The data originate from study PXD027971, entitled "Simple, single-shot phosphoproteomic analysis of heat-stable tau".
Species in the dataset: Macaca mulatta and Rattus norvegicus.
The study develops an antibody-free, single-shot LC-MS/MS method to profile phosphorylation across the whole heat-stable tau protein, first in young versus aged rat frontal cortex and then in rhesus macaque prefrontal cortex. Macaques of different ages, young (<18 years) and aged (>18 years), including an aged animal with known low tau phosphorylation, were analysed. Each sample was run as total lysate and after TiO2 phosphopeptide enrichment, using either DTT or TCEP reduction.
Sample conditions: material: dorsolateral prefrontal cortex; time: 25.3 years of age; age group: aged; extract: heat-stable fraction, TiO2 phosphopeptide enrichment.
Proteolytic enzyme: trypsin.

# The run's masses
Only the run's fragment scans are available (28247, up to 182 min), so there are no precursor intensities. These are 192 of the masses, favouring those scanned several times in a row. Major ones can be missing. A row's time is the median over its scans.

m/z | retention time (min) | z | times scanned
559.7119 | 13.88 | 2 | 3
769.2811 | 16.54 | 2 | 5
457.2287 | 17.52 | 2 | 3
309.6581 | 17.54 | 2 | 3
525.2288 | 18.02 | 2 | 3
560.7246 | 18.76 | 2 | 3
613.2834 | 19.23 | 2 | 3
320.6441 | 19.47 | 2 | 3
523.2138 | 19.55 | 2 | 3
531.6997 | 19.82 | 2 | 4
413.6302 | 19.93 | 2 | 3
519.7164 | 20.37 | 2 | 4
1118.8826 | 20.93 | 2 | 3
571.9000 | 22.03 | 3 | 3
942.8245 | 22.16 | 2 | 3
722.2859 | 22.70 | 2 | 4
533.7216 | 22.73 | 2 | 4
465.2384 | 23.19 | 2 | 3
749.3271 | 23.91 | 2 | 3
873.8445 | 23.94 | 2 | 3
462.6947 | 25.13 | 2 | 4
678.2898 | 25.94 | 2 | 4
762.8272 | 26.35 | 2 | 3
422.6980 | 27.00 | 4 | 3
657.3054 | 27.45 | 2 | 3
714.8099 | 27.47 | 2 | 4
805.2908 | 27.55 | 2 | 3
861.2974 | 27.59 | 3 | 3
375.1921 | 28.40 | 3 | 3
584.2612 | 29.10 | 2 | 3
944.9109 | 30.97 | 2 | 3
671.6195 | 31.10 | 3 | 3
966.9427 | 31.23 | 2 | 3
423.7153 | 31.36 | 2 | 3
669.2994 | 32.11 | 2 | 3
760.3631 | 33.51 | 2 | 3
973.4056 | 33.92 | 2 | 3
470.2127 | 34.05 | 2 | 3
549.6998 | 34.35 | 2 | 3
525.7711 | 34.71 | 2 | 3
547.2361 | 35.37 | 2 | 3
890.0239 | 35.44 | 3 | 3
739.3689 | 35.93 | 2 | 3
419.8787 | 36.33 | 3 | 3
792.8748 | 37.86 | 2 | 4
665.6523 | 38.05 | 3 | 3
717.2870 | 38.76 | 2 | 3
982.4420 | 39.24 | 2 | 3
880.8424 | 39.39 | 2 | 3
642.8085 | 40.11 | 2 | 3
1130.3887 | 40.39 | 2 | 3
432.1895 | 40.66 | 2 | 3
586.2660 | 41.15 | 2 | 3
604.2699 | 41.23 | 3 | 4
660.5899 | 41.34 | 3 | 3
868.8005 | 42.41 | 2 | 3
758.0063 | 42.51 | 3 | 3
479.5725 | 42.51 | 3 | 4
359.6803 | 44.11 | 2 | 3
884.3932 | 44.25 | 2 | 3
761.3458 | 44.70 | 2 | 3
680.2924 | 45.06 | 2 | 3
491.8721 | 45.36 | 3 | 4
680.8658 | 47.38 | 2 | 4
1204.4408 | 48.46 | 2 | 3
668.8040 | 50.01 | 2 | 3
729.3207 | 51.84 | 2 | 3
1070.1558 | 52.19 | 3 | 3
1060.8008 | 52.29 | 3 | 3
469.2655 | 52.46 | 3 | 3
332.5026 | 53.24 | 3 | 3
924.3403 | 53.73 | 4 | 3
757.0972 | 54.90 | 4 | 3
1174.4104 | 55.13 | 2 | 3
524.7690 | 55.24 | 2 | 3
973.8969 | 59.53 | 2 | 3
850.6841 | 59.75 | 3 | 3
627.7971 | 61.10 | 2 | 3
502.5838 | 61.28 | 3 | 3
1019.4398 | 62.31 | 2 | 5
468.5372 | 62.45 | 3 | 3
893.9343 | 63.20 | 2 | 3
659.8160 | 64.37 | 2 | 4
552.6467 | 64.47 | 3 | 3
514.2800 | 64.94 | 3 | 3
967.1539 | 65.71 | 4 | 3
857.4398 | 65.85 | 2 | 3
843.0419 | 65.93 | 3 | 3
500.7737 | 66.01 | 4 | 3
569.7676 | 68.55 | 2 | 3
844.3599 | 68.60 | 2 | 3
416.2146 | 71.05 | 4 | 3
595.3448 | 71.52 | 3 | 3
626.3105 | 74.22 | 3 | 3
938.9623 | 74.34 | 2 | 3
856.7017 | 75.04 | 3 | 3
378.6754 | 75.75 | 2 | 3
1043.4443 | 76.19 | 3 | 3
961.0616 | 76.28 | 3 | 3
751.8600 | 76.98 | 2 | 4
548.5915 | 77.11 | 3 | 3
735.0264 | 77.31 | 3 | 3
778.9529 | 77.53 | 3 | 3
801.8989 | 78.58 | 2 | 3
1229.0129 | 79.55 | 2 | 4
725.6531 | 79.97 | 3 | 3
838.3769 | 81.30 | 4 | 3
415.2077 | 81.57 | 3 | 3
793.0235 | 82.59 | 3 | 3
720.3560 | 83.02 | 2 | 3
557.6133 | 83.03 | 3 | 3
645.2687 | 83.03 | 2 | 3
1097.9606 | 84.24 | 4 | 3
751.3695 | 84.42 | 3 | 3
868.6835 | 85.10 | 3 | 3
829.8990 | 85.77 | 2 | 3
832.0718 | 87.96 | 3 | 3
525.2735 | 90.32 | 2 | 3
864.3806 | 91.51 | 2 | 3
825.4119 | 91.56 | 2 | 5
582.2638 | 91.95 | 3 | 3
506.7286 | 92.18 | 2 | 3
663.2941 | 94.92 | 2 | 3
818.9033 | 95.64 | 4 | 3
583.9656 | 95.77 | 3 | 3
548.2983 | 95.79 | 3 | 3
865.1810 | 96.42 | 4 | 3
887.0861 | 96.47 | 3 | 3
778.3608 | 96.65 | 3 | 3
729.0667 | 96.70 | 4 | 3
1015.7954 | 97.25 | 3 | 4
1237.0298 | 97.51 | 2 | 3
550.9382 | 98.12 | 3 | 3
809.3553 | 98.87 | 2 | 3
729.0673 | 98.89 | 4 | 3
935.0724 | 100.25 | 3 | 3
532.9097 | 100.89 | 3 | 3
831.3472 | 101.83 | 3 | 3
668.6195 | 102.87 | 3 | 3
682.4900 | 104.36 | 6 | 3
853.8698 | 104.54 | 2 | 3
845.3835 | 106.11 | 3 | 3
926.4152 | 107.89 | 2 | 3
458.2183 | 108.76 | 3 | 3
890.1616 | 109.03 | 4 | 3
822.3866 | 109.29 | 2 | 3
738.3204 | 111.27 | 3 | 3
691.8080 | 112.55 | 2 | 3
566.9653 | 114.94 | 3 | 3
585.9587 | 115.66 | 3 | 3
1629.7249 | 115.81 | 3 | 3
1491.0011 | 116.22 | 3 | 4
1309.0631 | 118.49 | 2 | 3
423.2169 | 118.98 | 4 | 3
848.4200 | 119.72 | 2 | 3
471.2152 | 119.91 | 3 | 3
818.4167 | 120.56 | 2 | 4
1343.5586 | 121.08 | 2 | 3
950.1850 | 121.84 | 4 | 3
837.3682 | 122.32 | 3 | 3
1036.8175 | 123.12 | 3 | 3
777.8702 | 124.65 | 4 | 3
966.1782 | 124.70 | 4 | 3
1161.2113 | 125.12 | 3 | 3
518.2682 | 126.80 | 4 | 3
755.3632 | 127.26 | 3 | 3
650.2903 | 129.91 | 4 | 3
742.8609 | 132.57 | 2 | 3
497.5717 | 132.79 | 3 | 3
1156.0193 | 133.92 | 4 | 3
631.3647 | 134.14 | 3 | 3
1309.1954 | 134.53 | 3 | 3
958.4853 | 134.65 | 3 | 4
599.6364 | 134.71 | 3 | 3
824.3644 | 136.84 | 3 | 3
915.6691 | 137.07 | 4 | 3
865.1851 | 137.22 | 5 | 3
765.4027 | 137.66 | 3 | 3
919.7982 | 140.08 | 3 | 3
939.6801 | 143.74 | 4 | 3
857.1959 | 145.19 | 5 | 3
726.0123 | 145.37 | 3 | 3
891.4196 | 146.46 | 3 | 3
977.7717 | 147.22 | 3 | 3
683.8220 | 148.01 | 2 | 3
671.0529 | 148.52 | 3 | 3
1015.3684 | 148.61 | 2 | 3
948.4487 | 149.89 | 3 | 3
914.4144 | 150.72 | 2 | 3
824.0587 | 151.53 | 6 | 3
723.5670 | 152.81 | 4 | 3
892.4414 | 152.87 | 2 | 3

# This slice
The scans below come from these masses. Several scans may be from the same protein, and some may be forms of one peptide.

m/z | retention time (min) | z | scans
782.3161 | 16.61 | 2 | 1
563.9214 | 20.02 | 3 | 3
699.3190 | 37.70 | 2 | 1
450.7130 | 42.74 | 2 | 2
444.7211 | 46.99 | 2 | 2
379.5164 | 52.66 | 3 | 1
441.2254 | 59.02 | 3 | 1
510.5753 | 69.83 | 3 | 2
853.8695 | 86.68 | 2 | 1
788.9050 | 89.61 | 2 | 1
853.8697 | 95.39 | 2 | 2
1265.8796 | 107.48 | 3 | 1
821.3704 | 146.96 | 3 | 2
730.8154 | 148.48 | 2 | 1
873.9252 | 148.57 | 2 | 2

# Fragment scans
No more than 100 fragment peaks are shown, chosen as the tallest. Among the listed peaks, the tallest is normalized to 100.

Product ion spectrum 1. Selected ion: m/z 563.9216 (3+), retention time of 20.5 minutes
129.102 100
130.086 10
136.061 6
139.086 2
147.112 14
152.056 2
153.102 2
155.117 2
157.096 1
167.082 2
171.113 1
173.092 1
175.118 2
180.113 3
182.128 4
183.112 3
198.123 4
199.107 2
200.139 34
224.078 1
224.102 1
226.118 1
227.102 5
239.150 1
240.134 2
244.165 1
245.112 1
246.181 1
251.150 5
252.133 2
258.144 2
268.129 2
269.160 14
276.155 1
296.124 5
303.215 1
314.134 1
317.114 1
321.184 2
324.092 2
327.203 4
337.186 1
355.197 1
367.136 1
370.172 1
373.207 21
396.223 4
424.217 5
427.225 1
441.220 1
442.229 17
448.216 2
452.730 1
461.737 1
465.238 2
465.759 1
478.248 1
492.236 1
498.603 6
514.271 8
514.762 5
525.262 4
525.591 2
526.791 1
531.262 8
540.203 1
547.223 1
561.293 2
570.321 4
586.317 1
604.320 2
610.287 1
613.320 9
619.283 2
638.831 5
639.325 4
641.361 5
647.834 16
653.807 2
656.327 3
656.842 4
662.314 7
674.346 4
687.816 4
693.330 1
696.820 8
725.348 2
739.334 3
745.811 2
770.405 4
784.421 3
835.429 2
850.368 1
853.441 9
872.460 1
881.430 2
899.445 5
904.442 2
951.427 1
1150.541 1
Proposed peptides:
1. KAS(ph)GQQDRPSGGEHR, possible, 45%
Matched peaks:
m/z 175.118: y_1
m/z 182.128: b_2-H2O
m/z 183.112: b_2-NH3
m/z 200.139: b_2
m/z 269.160: b_3-H3PO4
m/z 367.136: b_3
m/z 370.172: y_7++
m/z 427.225: b_8-H3PO4++
m/z 441.220: y_3
m/z 531.262: prec-H3PO4+++
m/z 653.807: y_12-NH3++
m/z 662.314: y_12++
m/z 696.820: y_13-H3PO4++
m/z 739.334: y_7
m/z 745.811: y_13++
m/z 853.441: b_8-H3PO4

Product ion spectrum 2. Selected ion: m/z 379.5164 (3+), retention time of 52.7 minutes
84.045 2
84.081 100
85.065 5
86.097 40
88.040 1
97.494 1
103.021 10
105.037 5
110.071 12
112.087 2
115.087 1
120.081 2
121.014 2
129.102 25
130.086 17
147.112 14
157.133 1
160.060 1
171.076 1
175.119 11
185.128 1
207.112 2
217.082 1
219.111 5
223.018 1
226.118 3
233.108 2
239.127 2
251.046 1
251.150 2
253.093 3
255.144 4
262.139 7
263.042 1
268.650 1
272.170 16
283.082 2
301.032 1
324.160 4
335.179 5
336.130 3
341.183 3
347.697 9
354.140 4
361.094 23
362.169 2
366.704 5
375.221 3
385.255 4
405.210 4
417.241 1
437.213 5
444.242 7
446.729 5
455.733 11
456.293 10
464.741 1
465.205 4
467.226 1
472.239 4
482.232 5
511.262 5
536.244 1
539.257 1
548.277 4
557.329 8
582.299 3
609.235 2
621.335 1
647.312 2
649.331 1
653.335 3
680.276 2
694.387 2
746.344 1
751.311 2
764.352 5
Proposed peptides:
1. KTDHLS(ph)IDK, confident, 99%
Matched peaks:
m/z 84.081: imm K-NH3
m/z 86.097: imm L/I
m/z 88.040: imm D
m/z 110.071: imm H
m/z 129.102: y_1-H2O
m/z 130.086: y_1-NH3
m/z 147.112: y_1
m/z 233.108: b_4-NH3++
m/z 262.139: y_2
m/z 336.130: internal TDH-H2O
m/z 347.697: y_6-H3PO4++
m/z 354.140: internal TDH
m/z 375.221: y_3
m/z 405.210: y_7-H3PO4++
m/z 444.242: y_4-H3PO4
m/z 446.729: b_8-H3PO4++
m/z 455.733: y_8-H3PO4++
m/z 465.205: b_4-NH3
m/z 467.226: internal TDHL
m/z 482.232: b_4
m/z 557.329: y_5-H3PO4
m/z 694.387: y_6-H3PO4

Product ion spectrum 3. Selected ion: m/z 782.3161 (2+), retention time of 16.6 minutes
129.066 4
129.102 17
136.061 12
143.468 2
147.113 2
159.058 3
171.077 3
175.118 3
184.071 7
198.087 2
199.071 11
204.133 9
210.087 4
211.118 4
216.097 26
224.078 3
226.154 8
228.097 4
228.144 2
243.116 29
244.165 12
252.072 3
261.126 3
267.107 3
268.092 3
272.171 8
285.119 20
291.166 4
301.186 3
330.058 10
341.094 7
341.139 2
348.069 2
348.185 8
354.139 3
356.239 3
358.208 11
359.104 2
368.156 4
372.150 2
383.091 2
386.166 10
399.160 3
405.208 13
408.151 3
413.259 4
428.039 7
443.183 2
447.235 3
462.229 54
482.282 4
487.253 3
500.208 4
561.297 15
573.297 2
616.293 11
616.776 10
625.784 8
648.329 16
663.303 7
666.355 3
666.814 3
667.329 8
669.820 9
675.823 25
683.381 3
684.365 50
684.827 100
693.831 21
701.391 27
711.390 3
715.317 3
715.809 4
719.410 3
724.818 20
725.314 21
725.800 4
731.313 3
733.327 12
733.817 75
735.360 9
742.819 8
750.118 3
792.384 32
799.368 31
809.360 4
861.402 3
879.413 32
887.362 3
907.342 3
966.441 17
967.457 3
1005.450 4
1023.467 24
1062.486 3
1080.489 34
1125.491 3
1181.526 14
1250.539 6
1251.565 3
Proposed peptides:
1. TNS(ph)TGGSSGSSVGGGSGK, confident, 99%
Matched peaks:
m/z 129.102: y_1-H2O
m/z 147.113: y_1
m/z 198.087: b_2-H2O
m/z 199.071: b_2-NH3
m/z 204.133: y_2
m/z 216.097: b_2
m/z 285.119: b_3-H3PO4
m/z 291.166: y_3
m/z 348.185: y_4
m/z 383.091: b_3
m/z 386.166: b_4-H3PO4
m/z 405.208: y_5
m/z 443.183: b_5-H3PO4
m/z 462.229: y_6
m/z 500.208: b_6-H3PO4
m/z 561.297: y_7
m/z 625.784: y_16-H3PO4++
m/z 648.329: y_8
m/z 733.327: prec-H3PO4++
m/z 735.360: y_9
m/z 792.384: y_10
m/z 861.402: y_11-H2O
m/z 879.413: y_11
m/z 966.441: y_12
m/z 1005.450: y_13-H2O
m/z 1023.467: y_13
m/z 1062.486: y_14-H2O
m/z 1080.489: y_14
m/z 1181.526: y_15

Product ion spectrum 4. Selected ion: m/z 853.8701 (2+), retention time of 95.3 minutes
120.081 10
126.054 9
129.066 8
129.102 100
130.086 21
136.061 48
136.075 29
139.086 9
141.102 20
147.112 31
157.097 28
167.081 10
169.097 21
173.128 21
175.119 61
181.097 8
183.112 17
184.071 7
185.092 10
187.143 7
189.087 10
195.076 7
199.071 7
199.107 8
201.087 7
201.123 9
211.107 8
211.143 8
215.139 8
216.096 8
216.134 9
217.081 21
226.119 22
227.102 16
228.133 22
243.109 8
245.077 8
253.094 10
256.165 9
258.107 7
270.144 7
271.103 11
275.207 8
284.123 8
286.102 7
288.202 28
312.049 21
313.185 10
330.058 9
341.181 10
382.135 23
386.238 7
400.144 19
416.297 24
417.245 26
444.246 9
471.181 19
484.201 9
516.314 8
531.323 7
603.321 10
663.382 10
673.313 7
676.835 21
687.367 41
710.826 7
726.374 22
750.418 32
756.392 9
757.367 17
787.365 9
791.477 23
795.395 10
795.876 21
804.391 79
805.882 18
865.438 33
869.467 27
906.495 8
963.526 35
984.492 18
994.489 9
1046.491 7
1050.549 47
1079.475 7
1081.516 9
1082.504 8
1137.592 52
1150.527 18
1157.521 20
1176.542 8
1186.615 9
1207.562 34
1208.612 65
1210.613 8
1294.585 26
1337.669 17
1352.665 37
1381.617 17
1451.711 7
Proposed peptides:
1. LNSSGS(ph)SEDSFVEIR, probable, 90%
Matched peaks:
m/z 120.081: imm F
m/z 175.119: y_1
m/z 211.107: b_2-NH3
m/z 228.133: b_2
m/z 288.202: y_2
m/z 417.245: y_3
m/z 516.314: y_4
m/z 663.382: y_5
m/z 750.418: y_6
m/z 865.438: y_7
m/z 994.489: y_8
m/z 1081.516: y_9
m/z 1150.527: y_10-H3PO4
m/z 1207.562: y_11-H3PO4
m/z 1294.585: y_12-H3PO4
m/z 1381.617: y_13-H3PO4

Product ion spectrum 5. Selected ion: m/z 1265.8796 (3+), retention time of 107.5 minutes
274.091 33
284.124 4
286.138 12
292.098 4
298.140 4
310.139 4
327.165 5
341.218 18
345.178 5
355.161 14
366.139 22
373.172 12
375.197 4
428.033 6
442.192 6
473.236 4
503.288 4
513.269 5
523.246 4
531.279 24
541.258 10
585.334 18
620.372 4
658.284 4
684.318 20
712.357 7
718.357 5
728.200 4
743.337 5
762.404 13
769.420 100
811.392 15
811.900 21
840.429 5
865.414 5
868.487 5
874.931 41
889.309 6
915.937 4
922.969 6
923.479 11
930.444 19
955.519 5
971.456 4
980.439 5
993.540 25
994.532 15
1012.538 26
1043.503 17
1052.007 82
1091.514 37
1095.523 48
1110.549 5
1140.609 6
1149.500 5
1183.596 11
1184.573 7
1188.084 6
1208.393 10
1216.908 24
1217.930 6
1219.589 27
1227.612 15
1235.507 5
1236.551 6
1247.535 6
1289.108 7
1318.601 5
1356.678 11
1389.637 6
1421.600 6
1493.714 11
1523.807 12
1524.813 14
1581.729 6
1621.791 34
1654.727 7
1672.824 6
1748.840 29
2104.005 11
Proposed peptides:
1. VADSSS(ph)FDEDSSDALSPEQPASHESQGSVPSPLEAR, possible, 45%
2. VADSS(ph)SFDEDSSDALSPEQPASHESQGSVPSPLEAR, unlikely, 20%
3. VADS(ph)SSFDEDSSDALSPEQPASHESQGSVPSPLEAR, unlikely, 10%
4. VADSSSFDEDSS(ph)DALSPEQPASHESQGSVPSPLEAR, unlikely, 10%
Matched peaks under the best match:
m/z 286.138: b_3
m/z 345.178: a_4
m/z 355.161: b_4-H2O
m/z 373.172: b_4
m/z 375.197: y_3
m/z 442.192: b_5-H2O
m/z 585.334: y_5
m/z 769.420: y_7
m/z 868.487: y_8
m/z 874.931: y_17++
m/z 930.444: y_18-NH3++
m/z 955.519: y_9
m/z 994.532: y_10-H2O
m/z 1012.538: y_10
m/z 1043.503: y_20-NH3++
m/z 1052.007: y_20++
m/z 1095.523: y_21++
m/z 1140.609: y_11
m/z 1356.678: y_13
m/z 1389.637: y_27++
m/z 1493.714: y_14
m/z 1748.840: y_17

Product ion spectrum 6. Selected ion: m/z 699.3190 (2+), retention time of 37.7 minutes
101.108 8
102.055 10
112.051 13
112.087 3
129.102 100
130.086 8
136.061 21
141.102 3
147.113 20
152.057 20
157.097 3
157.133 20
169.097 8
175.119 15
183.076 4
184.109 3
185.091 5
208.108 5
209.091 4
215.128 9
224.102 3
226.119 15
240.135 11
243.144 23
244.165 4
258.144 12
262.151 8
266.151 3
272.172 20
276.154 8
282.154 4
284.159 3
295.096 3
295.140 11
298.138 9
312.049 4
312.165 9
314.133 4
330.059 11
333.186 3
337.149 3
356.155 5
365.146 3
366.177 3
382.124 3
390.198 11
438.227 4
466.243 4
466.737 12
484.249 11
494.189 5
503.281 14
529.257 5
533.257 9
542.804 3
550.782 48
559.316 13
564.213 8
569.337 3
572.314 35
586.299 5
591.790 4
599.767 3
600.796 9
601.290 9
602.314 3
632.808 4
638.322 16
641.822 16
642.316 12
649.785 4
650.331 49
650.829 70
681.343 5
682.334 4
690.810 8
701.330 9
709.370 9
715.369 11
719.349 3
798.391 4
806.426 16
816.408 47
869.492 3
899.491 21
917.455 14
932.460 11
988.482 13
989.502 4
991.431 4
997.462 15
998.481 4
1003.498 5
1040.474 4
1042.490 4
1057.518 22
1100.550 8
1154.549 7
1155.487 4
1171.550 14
Proposed peptides:
1. KNS(ph)ATPSELNEK, confident, 98%
Matched peaks:
m/z 101.108: a_1
m/z 102.055: imm E
m/z 129.102: y_1-H2O
m/z 130.086: y_1-NH3
m/z 147.113: y_1
m/z 226.119: b_2-NH3
m/z 243.144: b_2
m/z 258.144: y_2-H2O
m/z 276.154: y_2
m/z 312.165: b_3-H3PO4
m/z 314.133: internal PSE
m/z 390.198: y_3
m/z 484.249: b_5-H3PO4
m/z 503.281: y_4
m/z 529.257: y_10-H3PO4++
m/z 564.213: b_5-H2O
m/z 650.331: prec-H3PO4++
m/z 650.829: prec-H3PO4++ isotope
m/z 690.810: prec-NH3++
m/z 719.349: y_6
m/z 798.391: y_7-H2O
m/z 816.408: y_7
m/z 917.455: y_8
m/z 1057.518: y_10-H3PO4
m/z 1155.487: y_10
m/z 1171.550: y_11-H3PO4

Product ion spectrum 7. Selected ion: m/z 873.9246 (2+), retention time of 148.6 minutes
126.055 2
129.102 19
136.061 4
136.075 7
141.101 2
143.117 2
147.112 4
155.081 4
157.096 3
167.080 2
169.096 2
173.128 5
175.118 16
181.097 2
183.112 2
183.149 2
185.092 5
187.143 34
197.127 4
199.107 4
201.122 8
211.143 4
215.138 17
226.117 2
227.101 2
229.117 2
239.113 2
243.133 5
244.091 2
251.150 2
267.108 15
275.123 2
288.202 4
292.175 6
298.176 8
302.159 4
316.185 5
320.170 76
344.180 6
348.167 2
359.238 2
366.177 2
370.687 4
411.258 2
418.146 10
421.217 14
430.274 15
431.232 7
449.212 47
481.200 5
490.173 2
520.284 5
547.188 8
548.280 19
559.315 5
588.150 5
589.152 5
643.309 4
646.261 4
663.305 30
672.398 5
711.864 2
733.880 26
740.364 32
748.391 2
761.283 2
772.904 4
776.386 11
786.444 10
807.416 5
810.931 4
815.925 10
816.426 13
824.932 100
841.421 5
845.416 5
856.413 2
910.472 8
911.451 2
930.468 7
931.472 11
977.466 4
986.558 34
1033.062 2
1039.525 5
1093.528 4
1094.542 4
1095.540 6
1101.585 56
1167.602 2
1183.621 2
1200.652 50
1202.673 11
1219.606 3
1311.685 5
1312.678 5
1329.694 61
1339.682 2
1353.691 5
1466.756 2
Proposed peptides:
1. S(ph)IHEVDISNLEAALR, confident, 99%
Matched peaks:
m/z 173.128: internal IS-CO
m/z 175.118: y_1
m/z 183.112: b_2-H3PO4
m/z 201.122: internal IS
m/z 215.138: internal LE-CO
m/z 229.117: internal EV
m/z 239.113: internal HE-CO
m/z 243.133: internal LE
m/z 251.150: internal IH
m/z 267.108: internal HE
m/z 288.202: y_2
m/z 320.170: b_3-H3PO4
m/z 348.167: internal HEV-H2O
m/z 359.238: y_3
m/z 366.177: internal HEV
m/z 418.146: b_3
m/z 430.274: y_4
m/z 449.212: b_4-H3PO4
m/z 481.200: b_8++
m/z 547.188: b_4
m/z 548.280: b_5-H3PO4
m/z 559.315: y_5
m/z 646.261: b_5
m/z 663.305: b_6-H3PO4
m/z 672.398: y_6
m/z 733.880: y_13++
m/z 761.283: b_6
m/z 776.386: b_7-H3PO4
m/z 786.444: y_7
m/z 824.932: prec-H3PO4++
m/z 977.466: b_9-H3PO4
m/z 986.558: y_9
m/z 1101.585: y_10
m/z 1183.621: y_11-NH3
m/z 1200.652: y_11
m/z 1311.685: y_12-H2O
m/z 1312.678: y_12-NH3
m/z 1329.694: y_12
m/z 1466.756: y_13

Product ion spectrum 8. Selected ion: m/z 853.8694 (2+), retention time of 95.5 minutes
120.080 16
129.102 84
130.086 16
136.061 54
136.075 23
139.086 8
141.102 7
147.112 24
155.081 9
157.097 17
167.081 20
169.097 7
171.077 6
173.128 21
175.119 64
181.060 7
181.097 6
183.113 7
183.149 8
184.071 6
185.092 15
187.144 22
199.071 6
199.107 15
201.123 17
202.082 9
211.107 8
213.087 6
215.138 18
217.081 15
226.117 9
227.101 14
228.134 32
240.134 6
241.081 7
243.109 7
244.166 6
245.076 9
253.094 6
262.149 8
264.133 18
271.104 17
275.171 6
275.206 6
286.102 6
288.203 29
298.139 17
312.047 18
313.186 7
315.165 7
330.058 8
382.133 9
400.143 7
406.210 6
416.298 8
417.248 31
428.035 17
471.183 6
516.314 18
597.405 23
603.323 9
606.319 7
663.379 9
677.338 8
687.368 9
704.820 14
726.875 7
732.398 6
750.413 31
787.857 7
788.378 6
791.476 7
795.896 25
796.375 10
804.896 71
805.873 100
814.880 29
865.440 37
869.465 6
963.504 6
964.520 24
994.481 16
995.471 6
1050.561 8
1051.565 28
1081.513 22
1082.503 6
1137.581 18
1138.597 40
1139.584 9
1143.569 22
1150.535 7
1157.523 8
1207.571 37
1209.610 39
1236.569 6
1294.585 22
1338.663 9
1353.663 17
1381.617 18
Same precursor as scan 4 and at about the same time. Shared peaks include that scan's y_2, y_3, y_4, y_5, y_6, y_7, y_8 and y_9.
Proposed peptides:
1. LNSSGS(ph)SEDSFVEIR, probable, 95%
Matched peaks:
m/z 120.080: imm F
m/z 175.119: y_1
m/z 211.107: b_2-NH3
m/z 228.134: b_2
m/z 288.203: y_2
m/z 298.139: b_3-NH3
m/z 315.165: b_3
m/z 417.248: y_3
m/z 516.314: y_4
m/z 663.379: y_5
m/z 732.398: y_6-H2O
m/z 750.413: y_6
m/z 865.440: y_7
m/z 994.481: y_8
m/z 1081.513: y_9
m/z 1150.535: y_10-H3PO4
m/z 1294.585: y_12-H3PO4
m/z 1381.617: y_13-H3PO4

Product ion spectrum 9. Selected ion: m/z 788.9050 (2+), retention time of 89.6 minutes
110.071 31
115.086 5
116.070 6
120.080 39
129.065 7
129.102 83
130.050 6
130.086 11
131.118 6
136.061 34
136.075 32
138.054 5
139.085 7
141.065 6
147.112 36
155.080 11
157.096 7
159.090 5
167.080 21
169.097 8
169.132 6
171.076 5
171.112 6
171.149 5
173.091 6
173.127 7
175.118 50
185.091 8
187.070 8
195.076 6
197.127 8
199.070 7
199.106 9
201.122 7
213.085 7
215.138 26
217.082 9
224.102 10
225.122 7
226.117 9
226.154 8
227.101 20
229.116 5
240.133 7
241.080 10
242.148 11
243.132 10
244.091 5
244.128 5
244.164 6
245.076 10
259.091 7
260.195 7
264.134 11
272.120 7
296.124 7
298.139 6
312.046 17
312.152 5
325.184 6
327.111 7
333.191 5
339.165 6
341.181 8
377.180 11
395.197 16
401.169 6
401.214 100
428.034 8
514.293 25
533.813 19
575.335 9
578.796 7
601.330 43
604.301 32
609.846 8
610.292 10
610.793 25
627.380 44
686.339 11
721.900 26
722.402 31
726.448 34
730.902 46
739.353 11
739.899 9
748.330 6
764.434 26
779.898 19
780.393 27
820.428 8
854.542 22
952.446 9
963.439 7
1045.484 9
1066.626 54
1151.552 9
Proposed peptides:
1. ELST(ph)PDKVLIPER, probable, 90%
2. ELS(ph)TPDKVLIPER, unlikely, 5%
Matched peaks under the best match:
m/z 175.118: y_1
m/z 215.138: a_2
m/z 225.122: b_2-H2O
m/z 243.132: b_2
m/z 312.152: b_3-H2O
m/z 341.181: internal PDK
m/z 401.214: y_3
m/z 514.293: y_4
m/z 533.813: y_9++
m/z 575.335: y_10-H3PO4++
m/z 627.380: y_5
m/z 726.448: y_6
m/z 779.898: prec-H2O++
m/z 780.393: prec-NH3++
m/z 854.542: y_7
m/z 1045.484: b_9-H2O
m/z 1066.626: y_9

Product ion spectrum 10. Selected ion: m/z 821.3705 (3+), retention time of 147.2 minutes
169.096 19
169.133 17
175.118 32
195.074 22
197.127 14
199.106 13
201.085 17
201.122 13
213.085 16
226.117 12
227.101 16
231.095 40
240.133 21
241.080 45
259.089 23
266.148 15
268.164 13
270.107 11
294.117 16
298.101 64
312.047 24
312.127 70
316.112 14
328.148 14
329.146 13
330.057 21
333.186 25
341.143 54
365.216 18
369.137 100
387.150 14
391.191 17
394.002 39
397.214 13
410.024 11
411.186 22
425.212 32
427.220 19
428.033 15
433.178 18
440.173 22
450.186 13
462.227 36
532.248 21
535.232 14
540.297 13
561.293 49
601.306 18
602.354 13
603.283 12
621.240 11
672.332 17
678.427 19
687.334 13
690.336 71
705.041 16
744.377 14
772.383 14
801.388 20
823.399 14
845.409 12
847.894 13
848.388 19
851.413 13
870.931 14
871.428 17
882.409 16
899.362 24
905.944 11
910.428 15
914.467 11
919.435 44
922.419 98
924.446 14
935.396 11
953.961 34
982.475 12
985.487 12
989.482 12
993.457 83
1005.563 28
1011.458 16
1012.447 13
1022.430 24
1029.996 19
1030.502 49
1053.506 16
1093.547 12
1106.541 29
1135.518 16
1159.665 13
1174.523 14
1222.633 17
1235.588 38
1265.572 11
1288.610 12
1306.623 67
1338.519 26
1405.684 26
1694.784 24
Proposed peptides:
1. EEGAAPS(ph)PTHVAELATMEVESAR, confident, 98%
Matched peaks:
m/z 169.096: internal AP
m/z 175.118: y_1
m/z 199.106: internal PT
m/z 201.085: internal AE
m/z 231.095: a_2
m/z 240.133: internal AAP
m/z 241.080: b_2-H2O
m/z 259.089: b_2
m/z 298.101: b_3-H2O
m/z 316.112: b_3
m/z 329.146: internal EGAA
m/z 333.186: y_3
m/z 369.137: b_4-H2O
m/z 387.150: b_4
m/z 411.186: y_7++
m/z 440.173: b_5-H2O
m/z 462.227: y_4
m/z 561.293: y_5
m/z 672.332: y_6-H2O
m/z 690.336: y_6
m/z 870.931: y_16++
m/z 871.428: y_16++ isotope
m/z 922.419: y_8
m/z 953.961: y_18-H3PO4++
m/z 989.482: y_19-H3PO4++
m/z 993.457: y_9
m/z 1053.506: y_21-H3PO4++
m/z 1106.541: y_10
m/z 1235.588: y_11
m/z 1288.610: y_12-H2O
m/z 1306.623: y_12
m/z 1338.519: b_13-H2O
m/z 1405.684: y_13

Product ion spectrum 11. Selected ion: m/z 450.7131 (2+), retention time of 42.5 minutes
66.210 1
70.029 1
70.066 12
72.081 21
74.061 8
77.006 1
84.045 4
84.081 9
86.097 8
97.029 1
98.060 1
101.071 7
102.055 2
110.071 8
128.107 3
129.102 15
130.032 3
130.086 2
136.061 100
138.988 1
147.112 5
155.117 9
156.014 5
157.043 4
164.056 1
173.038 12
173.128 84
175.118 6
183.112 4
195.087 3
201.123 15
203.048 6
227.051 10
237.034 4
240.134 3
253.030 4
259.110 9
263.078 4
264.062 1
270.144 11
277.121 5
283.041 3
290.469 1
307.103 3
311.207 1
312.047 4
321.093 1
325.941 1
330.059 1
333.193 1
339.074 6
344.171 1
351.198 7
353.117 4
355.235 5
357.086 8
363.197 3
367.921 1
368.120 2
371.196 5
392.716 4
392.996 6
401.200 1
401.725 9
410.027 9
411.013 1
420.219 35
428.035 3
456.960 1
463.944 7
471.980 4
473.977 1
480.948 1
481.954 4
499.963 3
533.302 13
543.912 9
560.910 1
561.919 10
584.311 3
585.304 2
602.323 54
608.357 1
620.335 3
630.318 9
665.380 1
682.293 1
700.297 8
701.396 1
Proposed peptides:
1. TVS(ph)IGTSR, confident, 99%
Matched peaks:
m/z 72.081: imm V
m/z 74.061: a_1
m/z 86.097: imm L/I
m/z 173.128: a_2
m/z 175.118: y_1
m/z 183.112: b_2-H2O
m/z 201.123: b_2
m/z 270.144: b_3-H3PO4
m/z 351.198: y_7-H3PO4++
m/z 363.197: y_3
m/z 368.120: b_3
m/z 401.725: prec-H3PO4++
m/z 420.219: y_4
m/z 533.302: y_5
m/z 602.323: y_6-H3PO4
m/z 682.293: y_6-H2O
m/z 700.297: y_6
m/z 701.396: y_7-H3PO4

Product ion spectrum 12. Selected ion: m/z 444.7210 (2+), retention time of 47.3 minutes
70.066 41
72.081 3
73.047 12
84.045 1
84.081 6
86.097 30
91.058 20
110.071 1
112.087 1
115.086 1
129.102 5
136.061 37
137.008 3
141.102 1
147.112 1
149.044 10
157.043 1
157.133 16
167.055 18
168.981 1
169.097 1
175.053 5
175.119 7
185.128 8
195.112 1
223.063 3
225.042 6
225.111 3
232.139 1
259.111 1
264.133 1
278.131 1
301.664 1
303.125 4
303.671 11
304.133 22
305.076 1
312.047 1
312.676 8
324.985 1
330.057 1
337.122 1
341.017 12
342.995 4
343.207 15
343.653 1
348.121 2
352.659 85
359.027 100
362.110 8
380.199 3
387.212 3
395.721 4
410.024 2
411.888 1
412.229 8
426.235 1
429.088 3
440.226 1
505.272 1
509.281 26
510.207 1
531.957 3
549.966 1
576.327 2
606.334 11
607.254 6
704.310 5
Proposed peptides:
1. LAPPS(ph)PAR, probable, 85%
Matched peaks:
m/z 70.066: imm P
m/z 86.097: imm L/I
m/z 112.087: imm R-NH3
m/z 141.102: internal AP-CO
m/z 157.133: a_2
m/z 169.097: internal AP
m/z 175.119: y_1
m/z 185.128: b_2
m/z 195.112: internal PP
m/z 303.671: y_6-H3PO4++
m/z 304.133: y_5++
m/z 343.207: y_3
m/z 343.653: y_6-H2O++
m/z 352.659: y_6++
m/z 362.110: internal PPS(ph)
m/z 412.229: y_4-H3PO4
m/z 509.281: y_5-H3PO4
m/z 510.207: y_4
m/z 606.334: y_6-H3PO4
m/z 607.254: y_5
m/z 704.310: y_6

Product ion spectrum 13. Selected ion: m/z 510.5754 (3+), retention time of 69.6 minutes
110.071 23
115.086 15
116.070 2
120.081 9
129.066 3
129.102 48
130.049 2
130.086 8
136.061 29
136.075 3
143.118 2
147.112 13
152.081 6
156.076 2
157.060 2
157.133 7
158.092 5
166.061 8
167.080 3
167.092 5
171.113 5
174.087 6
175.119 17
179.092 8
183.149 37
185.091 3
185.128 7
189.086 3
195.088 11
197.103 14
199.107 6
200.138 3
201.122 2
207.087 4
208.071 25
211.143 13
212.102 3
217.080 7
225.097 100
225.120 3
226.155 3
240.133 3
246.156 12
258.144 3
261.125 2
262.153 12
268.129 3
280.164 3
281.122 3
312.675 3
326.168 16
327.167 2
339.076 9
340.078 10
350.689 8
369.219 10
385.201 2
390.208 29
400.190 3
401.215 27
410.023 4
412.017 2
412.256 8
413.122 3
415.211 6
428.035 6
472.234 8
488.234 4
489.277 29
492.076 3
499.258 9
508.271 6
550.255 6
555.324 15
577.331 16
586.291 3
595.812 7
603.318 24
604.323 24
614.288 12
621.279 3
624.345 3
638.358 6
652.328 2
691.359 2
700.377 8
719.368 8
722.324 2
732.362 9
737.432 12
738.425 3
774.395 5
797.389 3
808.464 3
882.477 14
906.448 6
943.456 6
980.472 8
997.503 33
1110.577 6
Proposed peptides:
1. SHPLDLS(ph)PNVQSR, confident, 99%
Matched peaks:
m/z 110.071: imm H
m/z 158.092: y_1-NH3
m/z 175.119: y_1
m/z 183.149: internal PL-CO
m/z 197.103: a_2
m/z 207.087: b_2-H2O
m/z 211.143: internal PL
m/z 212.102: internal PN
m/z 225.097: b_2
m/z 262.153: y_2
m/z 326.168: internal PLD
m/z 350.689: y_6++
m/z 385.201: y_7-H3PO4++
m/z 390.208: y_3
m/z 415.211: b_8-H3PO4++
m/z 472.234: b_9-H3PO4++
m/z 489.277: y_4
m/z 499.258: y_9-H3PO4++
m/z 550.255: b_5
m/z 586.291: y_5-NH3
m/z 603.318: y_5
m/z 604.323: y_11-H3PO4++
m/z 700.377: y_6
m/z 732.362: b_7-H3PO4
m/z 882.477: y_8-H3PO4
m/z 943.456: b_9-H3PO4
m/z 997.503: y_9-H3PO4
m/z 1110.577: y_10-H3PO4

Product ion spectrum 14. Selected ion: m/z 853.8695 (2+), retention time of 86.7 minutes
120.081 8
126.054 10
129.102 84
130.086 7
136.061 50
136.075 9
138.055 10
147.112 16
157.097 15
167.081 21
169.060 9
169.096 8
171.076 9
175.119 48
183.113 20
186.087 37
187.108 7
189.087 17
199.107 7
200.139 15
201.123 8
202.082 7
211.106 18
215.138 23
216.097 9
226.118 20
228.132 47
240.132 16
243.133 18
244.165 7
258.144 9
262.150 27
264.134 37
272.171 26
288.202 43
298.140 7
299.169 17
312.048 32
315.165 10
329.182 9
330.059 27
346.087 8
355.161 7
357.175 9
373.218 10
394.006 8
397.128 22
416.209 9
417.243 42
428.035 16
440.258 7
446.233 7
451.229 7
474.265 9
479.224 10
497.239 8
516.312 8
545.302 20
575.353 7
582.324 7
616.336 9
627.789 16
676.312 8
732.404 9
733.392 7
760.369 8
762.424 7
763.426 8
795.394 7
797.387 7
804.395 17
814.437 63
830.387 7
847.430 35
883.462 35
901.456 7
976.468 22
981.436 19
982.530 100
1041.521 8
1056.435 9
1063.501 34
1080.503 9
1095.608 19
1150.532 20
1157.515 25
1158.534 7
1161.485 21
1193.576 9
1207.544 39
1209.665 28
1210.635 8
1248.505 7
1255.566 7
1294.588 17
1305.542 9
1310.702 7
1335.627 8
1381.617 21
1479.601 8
The same precursor as scan 8, but 9 min earlier. A modification may sit on another residue here, which would move the fragments between the two sites. Recurring here: that scan's b_2, b_3, y_1, y_2, y_3 and y_4.
Proposed peptides:
1. LNSSGSSEDS(ph)FVEIR, confident, 99%
Matched peaks:
m/z 120.081: imm F
m/z 175.119: y_1
m/z 200.139: a_2
m/z 211.106: b_2-NH3
m/z 228.132: b_2
m/z 288.202: y_2
m/z 298.140: b_3-NH3
m/z 315.165: b_3
m/z 417.243: y_3
m/z 516.312: y_4
m/z 732.404: y_6-H3PO4
m/z 830.387: y_6
m/z 847.430: y_7-H3PO4
m/z 976.468: y_8-H3PO4
m/z 1056.435: y_8-H2O
m/z 1063.501: y_9-H3PO4
m/z 1150.532: y_10-H3PO4
m/z 1161.485: y_9
m/z 1207.544: y_11-H3PO4
m/z 1248.505: y_10
m/z 1294.588: y_12-H3PO4
m/z 1305.542: y_11
m/z 1381.617: y_13-H3PO4
m/z 1479.601: y_13

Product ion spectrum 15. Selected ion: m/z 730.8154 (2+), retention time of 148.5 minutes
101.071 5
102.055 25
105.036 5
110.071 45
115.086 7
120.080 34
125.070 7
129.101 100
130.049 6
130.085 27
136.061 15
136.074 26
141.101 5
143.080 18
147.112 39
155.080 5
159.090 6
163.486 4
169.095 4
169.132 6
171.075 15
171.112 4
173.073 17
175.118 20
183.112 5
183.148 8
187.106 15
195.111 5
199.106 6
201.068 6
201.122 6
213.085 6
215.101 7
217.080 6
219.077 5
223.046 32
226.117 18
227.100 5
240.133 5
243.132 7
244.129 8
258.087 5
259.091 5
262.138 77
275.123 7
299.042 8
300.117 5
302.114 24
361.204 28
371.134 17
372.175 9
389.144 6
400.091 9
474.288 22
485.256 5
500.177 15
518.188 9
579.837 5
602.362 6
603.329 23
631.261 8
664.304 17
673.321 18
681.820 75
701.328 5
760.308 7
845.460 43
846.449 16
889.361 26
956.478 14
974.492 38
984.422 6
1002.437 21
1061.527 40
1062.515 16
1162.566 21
Proposed peptides:
1. S(ph)MTSELEELVDK, confident, 99%
Matched peaks:
m/z 102.055: imm E
m/z 129.101: y_1-H2O
m/z 130.085: y_1-NH3
m/z 147.112: y_1
m/z 187.106: internal VD-CO
m/z 201.068: b_2-H3PO4
m/z 215.101: internal VD
m/z 217.080: internal SE
m/z 243.132: internal EL
m/z 244.129: y_2-H2O
m/z 259.091: internal EE
m/z 262.138: y_2
m/z 299.042: b_2
m/z 302.114: b_3-H3PO4
m/z 361.204: y_3
m/z 372.175: internal ELE
m/z 389.144: b_4-H3PO4
m/z 400.091: b_3
m/z 474.288: y_4
m/z 485.256: internal LEEL
m/z 518.188: b_5-H3PO4
m/z 603.329: y_5
m/z 631.261: b_6-H3PO4
m/z 681.820: prec-H3PO4++
m/z 760.308: b_7-H3PO4
m/z 845.460: y_7
m/z 889.361: b_8-H3PO4
m/z 956.478: y_8-H2O
m/z 974.492: y_8
m/z 1002.437: b_9-H3PO4
m/z 1061.527: y_9
m/z 1162.566: y_10

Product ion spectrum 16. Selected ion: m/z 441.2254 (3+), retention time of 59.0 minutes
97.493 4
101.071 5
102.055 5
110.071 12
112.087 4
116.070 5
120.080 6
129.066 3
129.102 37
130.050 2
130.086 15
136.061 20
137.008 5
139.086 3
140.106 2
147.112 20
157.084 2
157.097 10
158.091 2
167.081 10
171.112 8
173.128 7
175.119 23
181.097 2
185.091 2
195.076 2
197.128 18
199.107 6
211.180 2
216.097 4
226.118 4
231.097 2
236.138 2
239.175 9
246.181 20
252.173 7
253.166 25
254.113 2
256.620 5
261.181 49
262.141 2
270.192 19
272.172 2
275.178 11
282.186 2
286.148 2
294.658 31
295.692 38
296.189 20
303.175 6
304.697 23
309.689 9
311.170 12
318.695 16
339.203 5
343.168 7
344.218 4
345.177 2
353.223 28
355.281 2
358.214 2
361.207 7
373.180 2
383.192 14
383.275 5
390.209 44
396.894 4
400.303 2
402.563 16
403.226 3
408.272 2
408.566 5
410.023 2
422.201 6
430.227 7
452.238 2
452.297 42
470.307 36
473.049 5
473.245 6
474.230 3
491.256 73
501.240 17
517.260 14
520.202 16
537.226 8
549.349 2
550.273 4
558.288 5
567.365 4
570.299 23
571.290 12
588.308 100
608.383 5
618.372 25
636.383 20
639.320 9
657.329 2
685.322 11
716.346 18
Proposed peptides:
1. LRLS(ph)PSPTSQR, probable, 95%
Matched peaks:
m/z 101.071: imm Q
m/z 112.087: imm R-NH3
m/z 157.097: internal PS-CO
m/z 158.091: y_1-NH3
m/z 167.081: internal PS-H2O
m/z 171.112: internal PT-CO
m/z 175.119: y_1
m/z 181.097: internal PT-H2O
m/z 185.091: internal PS
m/z 199.107: internal PT
m/z 216.097: internal SQ
m/z 253.166: b_2-NH3
m/z 270.192: b_2
m/z 275.178: b_5-H3PO4++
m/z 286.148: y_2-NH3
m/z 294.658: y_5++
m/z 303.175: y_2
m/z 318.695: b_6-H3PO4++
m/z 355.281: a_3
m/z 373.180: y_3-NH3
m/z 383.192: internal PSPT
m/z 383.275: b_3
m/z 390.209: y_3
m/z 408.566: prec-H3PO4+++
m/z 452.297: b_4-H3PO4
m/z 473.245: y_4-H2O
m/z 474.230: y_4-NH3
m/z 491.256: y_4
m/z 501.240: b_9-H2O++
m/z 549.349: b_5-H3PO4
m/z 550.273: b_4
m/z 570.299: y_5-H2O
m/z 588.308: y_5
m/z 636.383: b_6-H3PO4
m/z 657.329: y_6-H2O
m/z 716.346: b_6-H2O

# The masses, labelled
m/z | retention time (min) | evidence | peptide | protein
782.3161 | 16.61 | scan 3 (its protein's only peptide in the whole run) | TNS(ph)TGGSSGSSVGGGSGK | ERC1 (rests on one peptide)
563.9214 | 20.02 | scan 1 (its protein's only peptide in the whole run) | KAS(ph)GQQDRPSGGEHR (only a guess) | Capn10, if the peptide is right (rests on one peptide)
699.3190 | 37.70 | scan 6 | KNS(ph)ATPSELNEK | OPTN
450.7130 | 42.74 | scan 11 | TVS(ph)IGTSR | OPTN
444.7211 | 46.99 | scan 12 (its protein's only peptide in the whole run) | LAPPS(ph)PAR | Ppfia3 (rests on one peptide)
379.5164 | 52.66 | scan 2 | KTDHLS(ph)IDK | 130 kDa phosphatidylinositol 4,5-biphosphate-dependent ARF1 GTPase-activating protein (G7N047)
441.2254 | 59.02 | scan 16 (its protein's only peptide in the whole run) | LRLS(ph)PSPTSQR | LMNA (rests on one peptide)
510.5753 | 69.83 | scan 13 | SHPLDLS(ph)PNVQSR | 130 kDa phosphatidylinositol 4,5-biphosphate-dependent ARF1 GTPase-activating protein (G7N047)
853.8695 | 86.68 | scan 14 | LNSSGSSEDS(ph)FVEIR | OPTN
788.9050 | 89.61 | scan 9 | ELST(ph)PDKVLIPER (site uncertain) | PLEKHA6
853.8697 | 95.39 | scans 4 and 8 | LNSSGS(ph)SEDSFVEIR | OPTN
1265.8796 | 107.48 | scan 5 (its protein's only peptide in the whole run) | VADSSS(ph)FDEDSSDALSPEQPASHESQGSVPSPLEAR (only a guess) | MRTFA, if the peptide is right (rests on one peptide)
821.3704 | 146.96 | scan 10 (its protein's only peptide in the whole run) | EEGAAPS(ph)PTHVAELATMEVESAR | SNX15 (rests on one peptide)
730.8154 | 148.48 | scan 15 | S(ph)MTSELEELVDK | SHANK2
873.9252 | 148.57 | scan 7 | S(ph)IHEVDISNLEAALR | PLEKHA6

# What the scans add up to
- Scans 2 and 13: 2 peptides of 130 kDa phosphatidylinositol 4,5-biphosphate-dependent ARF1 GTPase-activating protein (EGK_19281, G7N047). These scans cover residues 905-913 and 1021-1033 of its 1129 residues.
- Scans 4, 6, 8, 11 and 14: 3 peptides of Optineurin (OPTN, Q861Q8). These scans cover residues 168-182, 204-211 and 334-345 of its 571 residues.
- Scans 7 and 9: 2 peptides of Pleckstrin homology domain containing A6 (PLEKHA6, A0A5F7ZHU8). These scans cover residues 1044-1058 and 1094-1106 of its 1225 residues.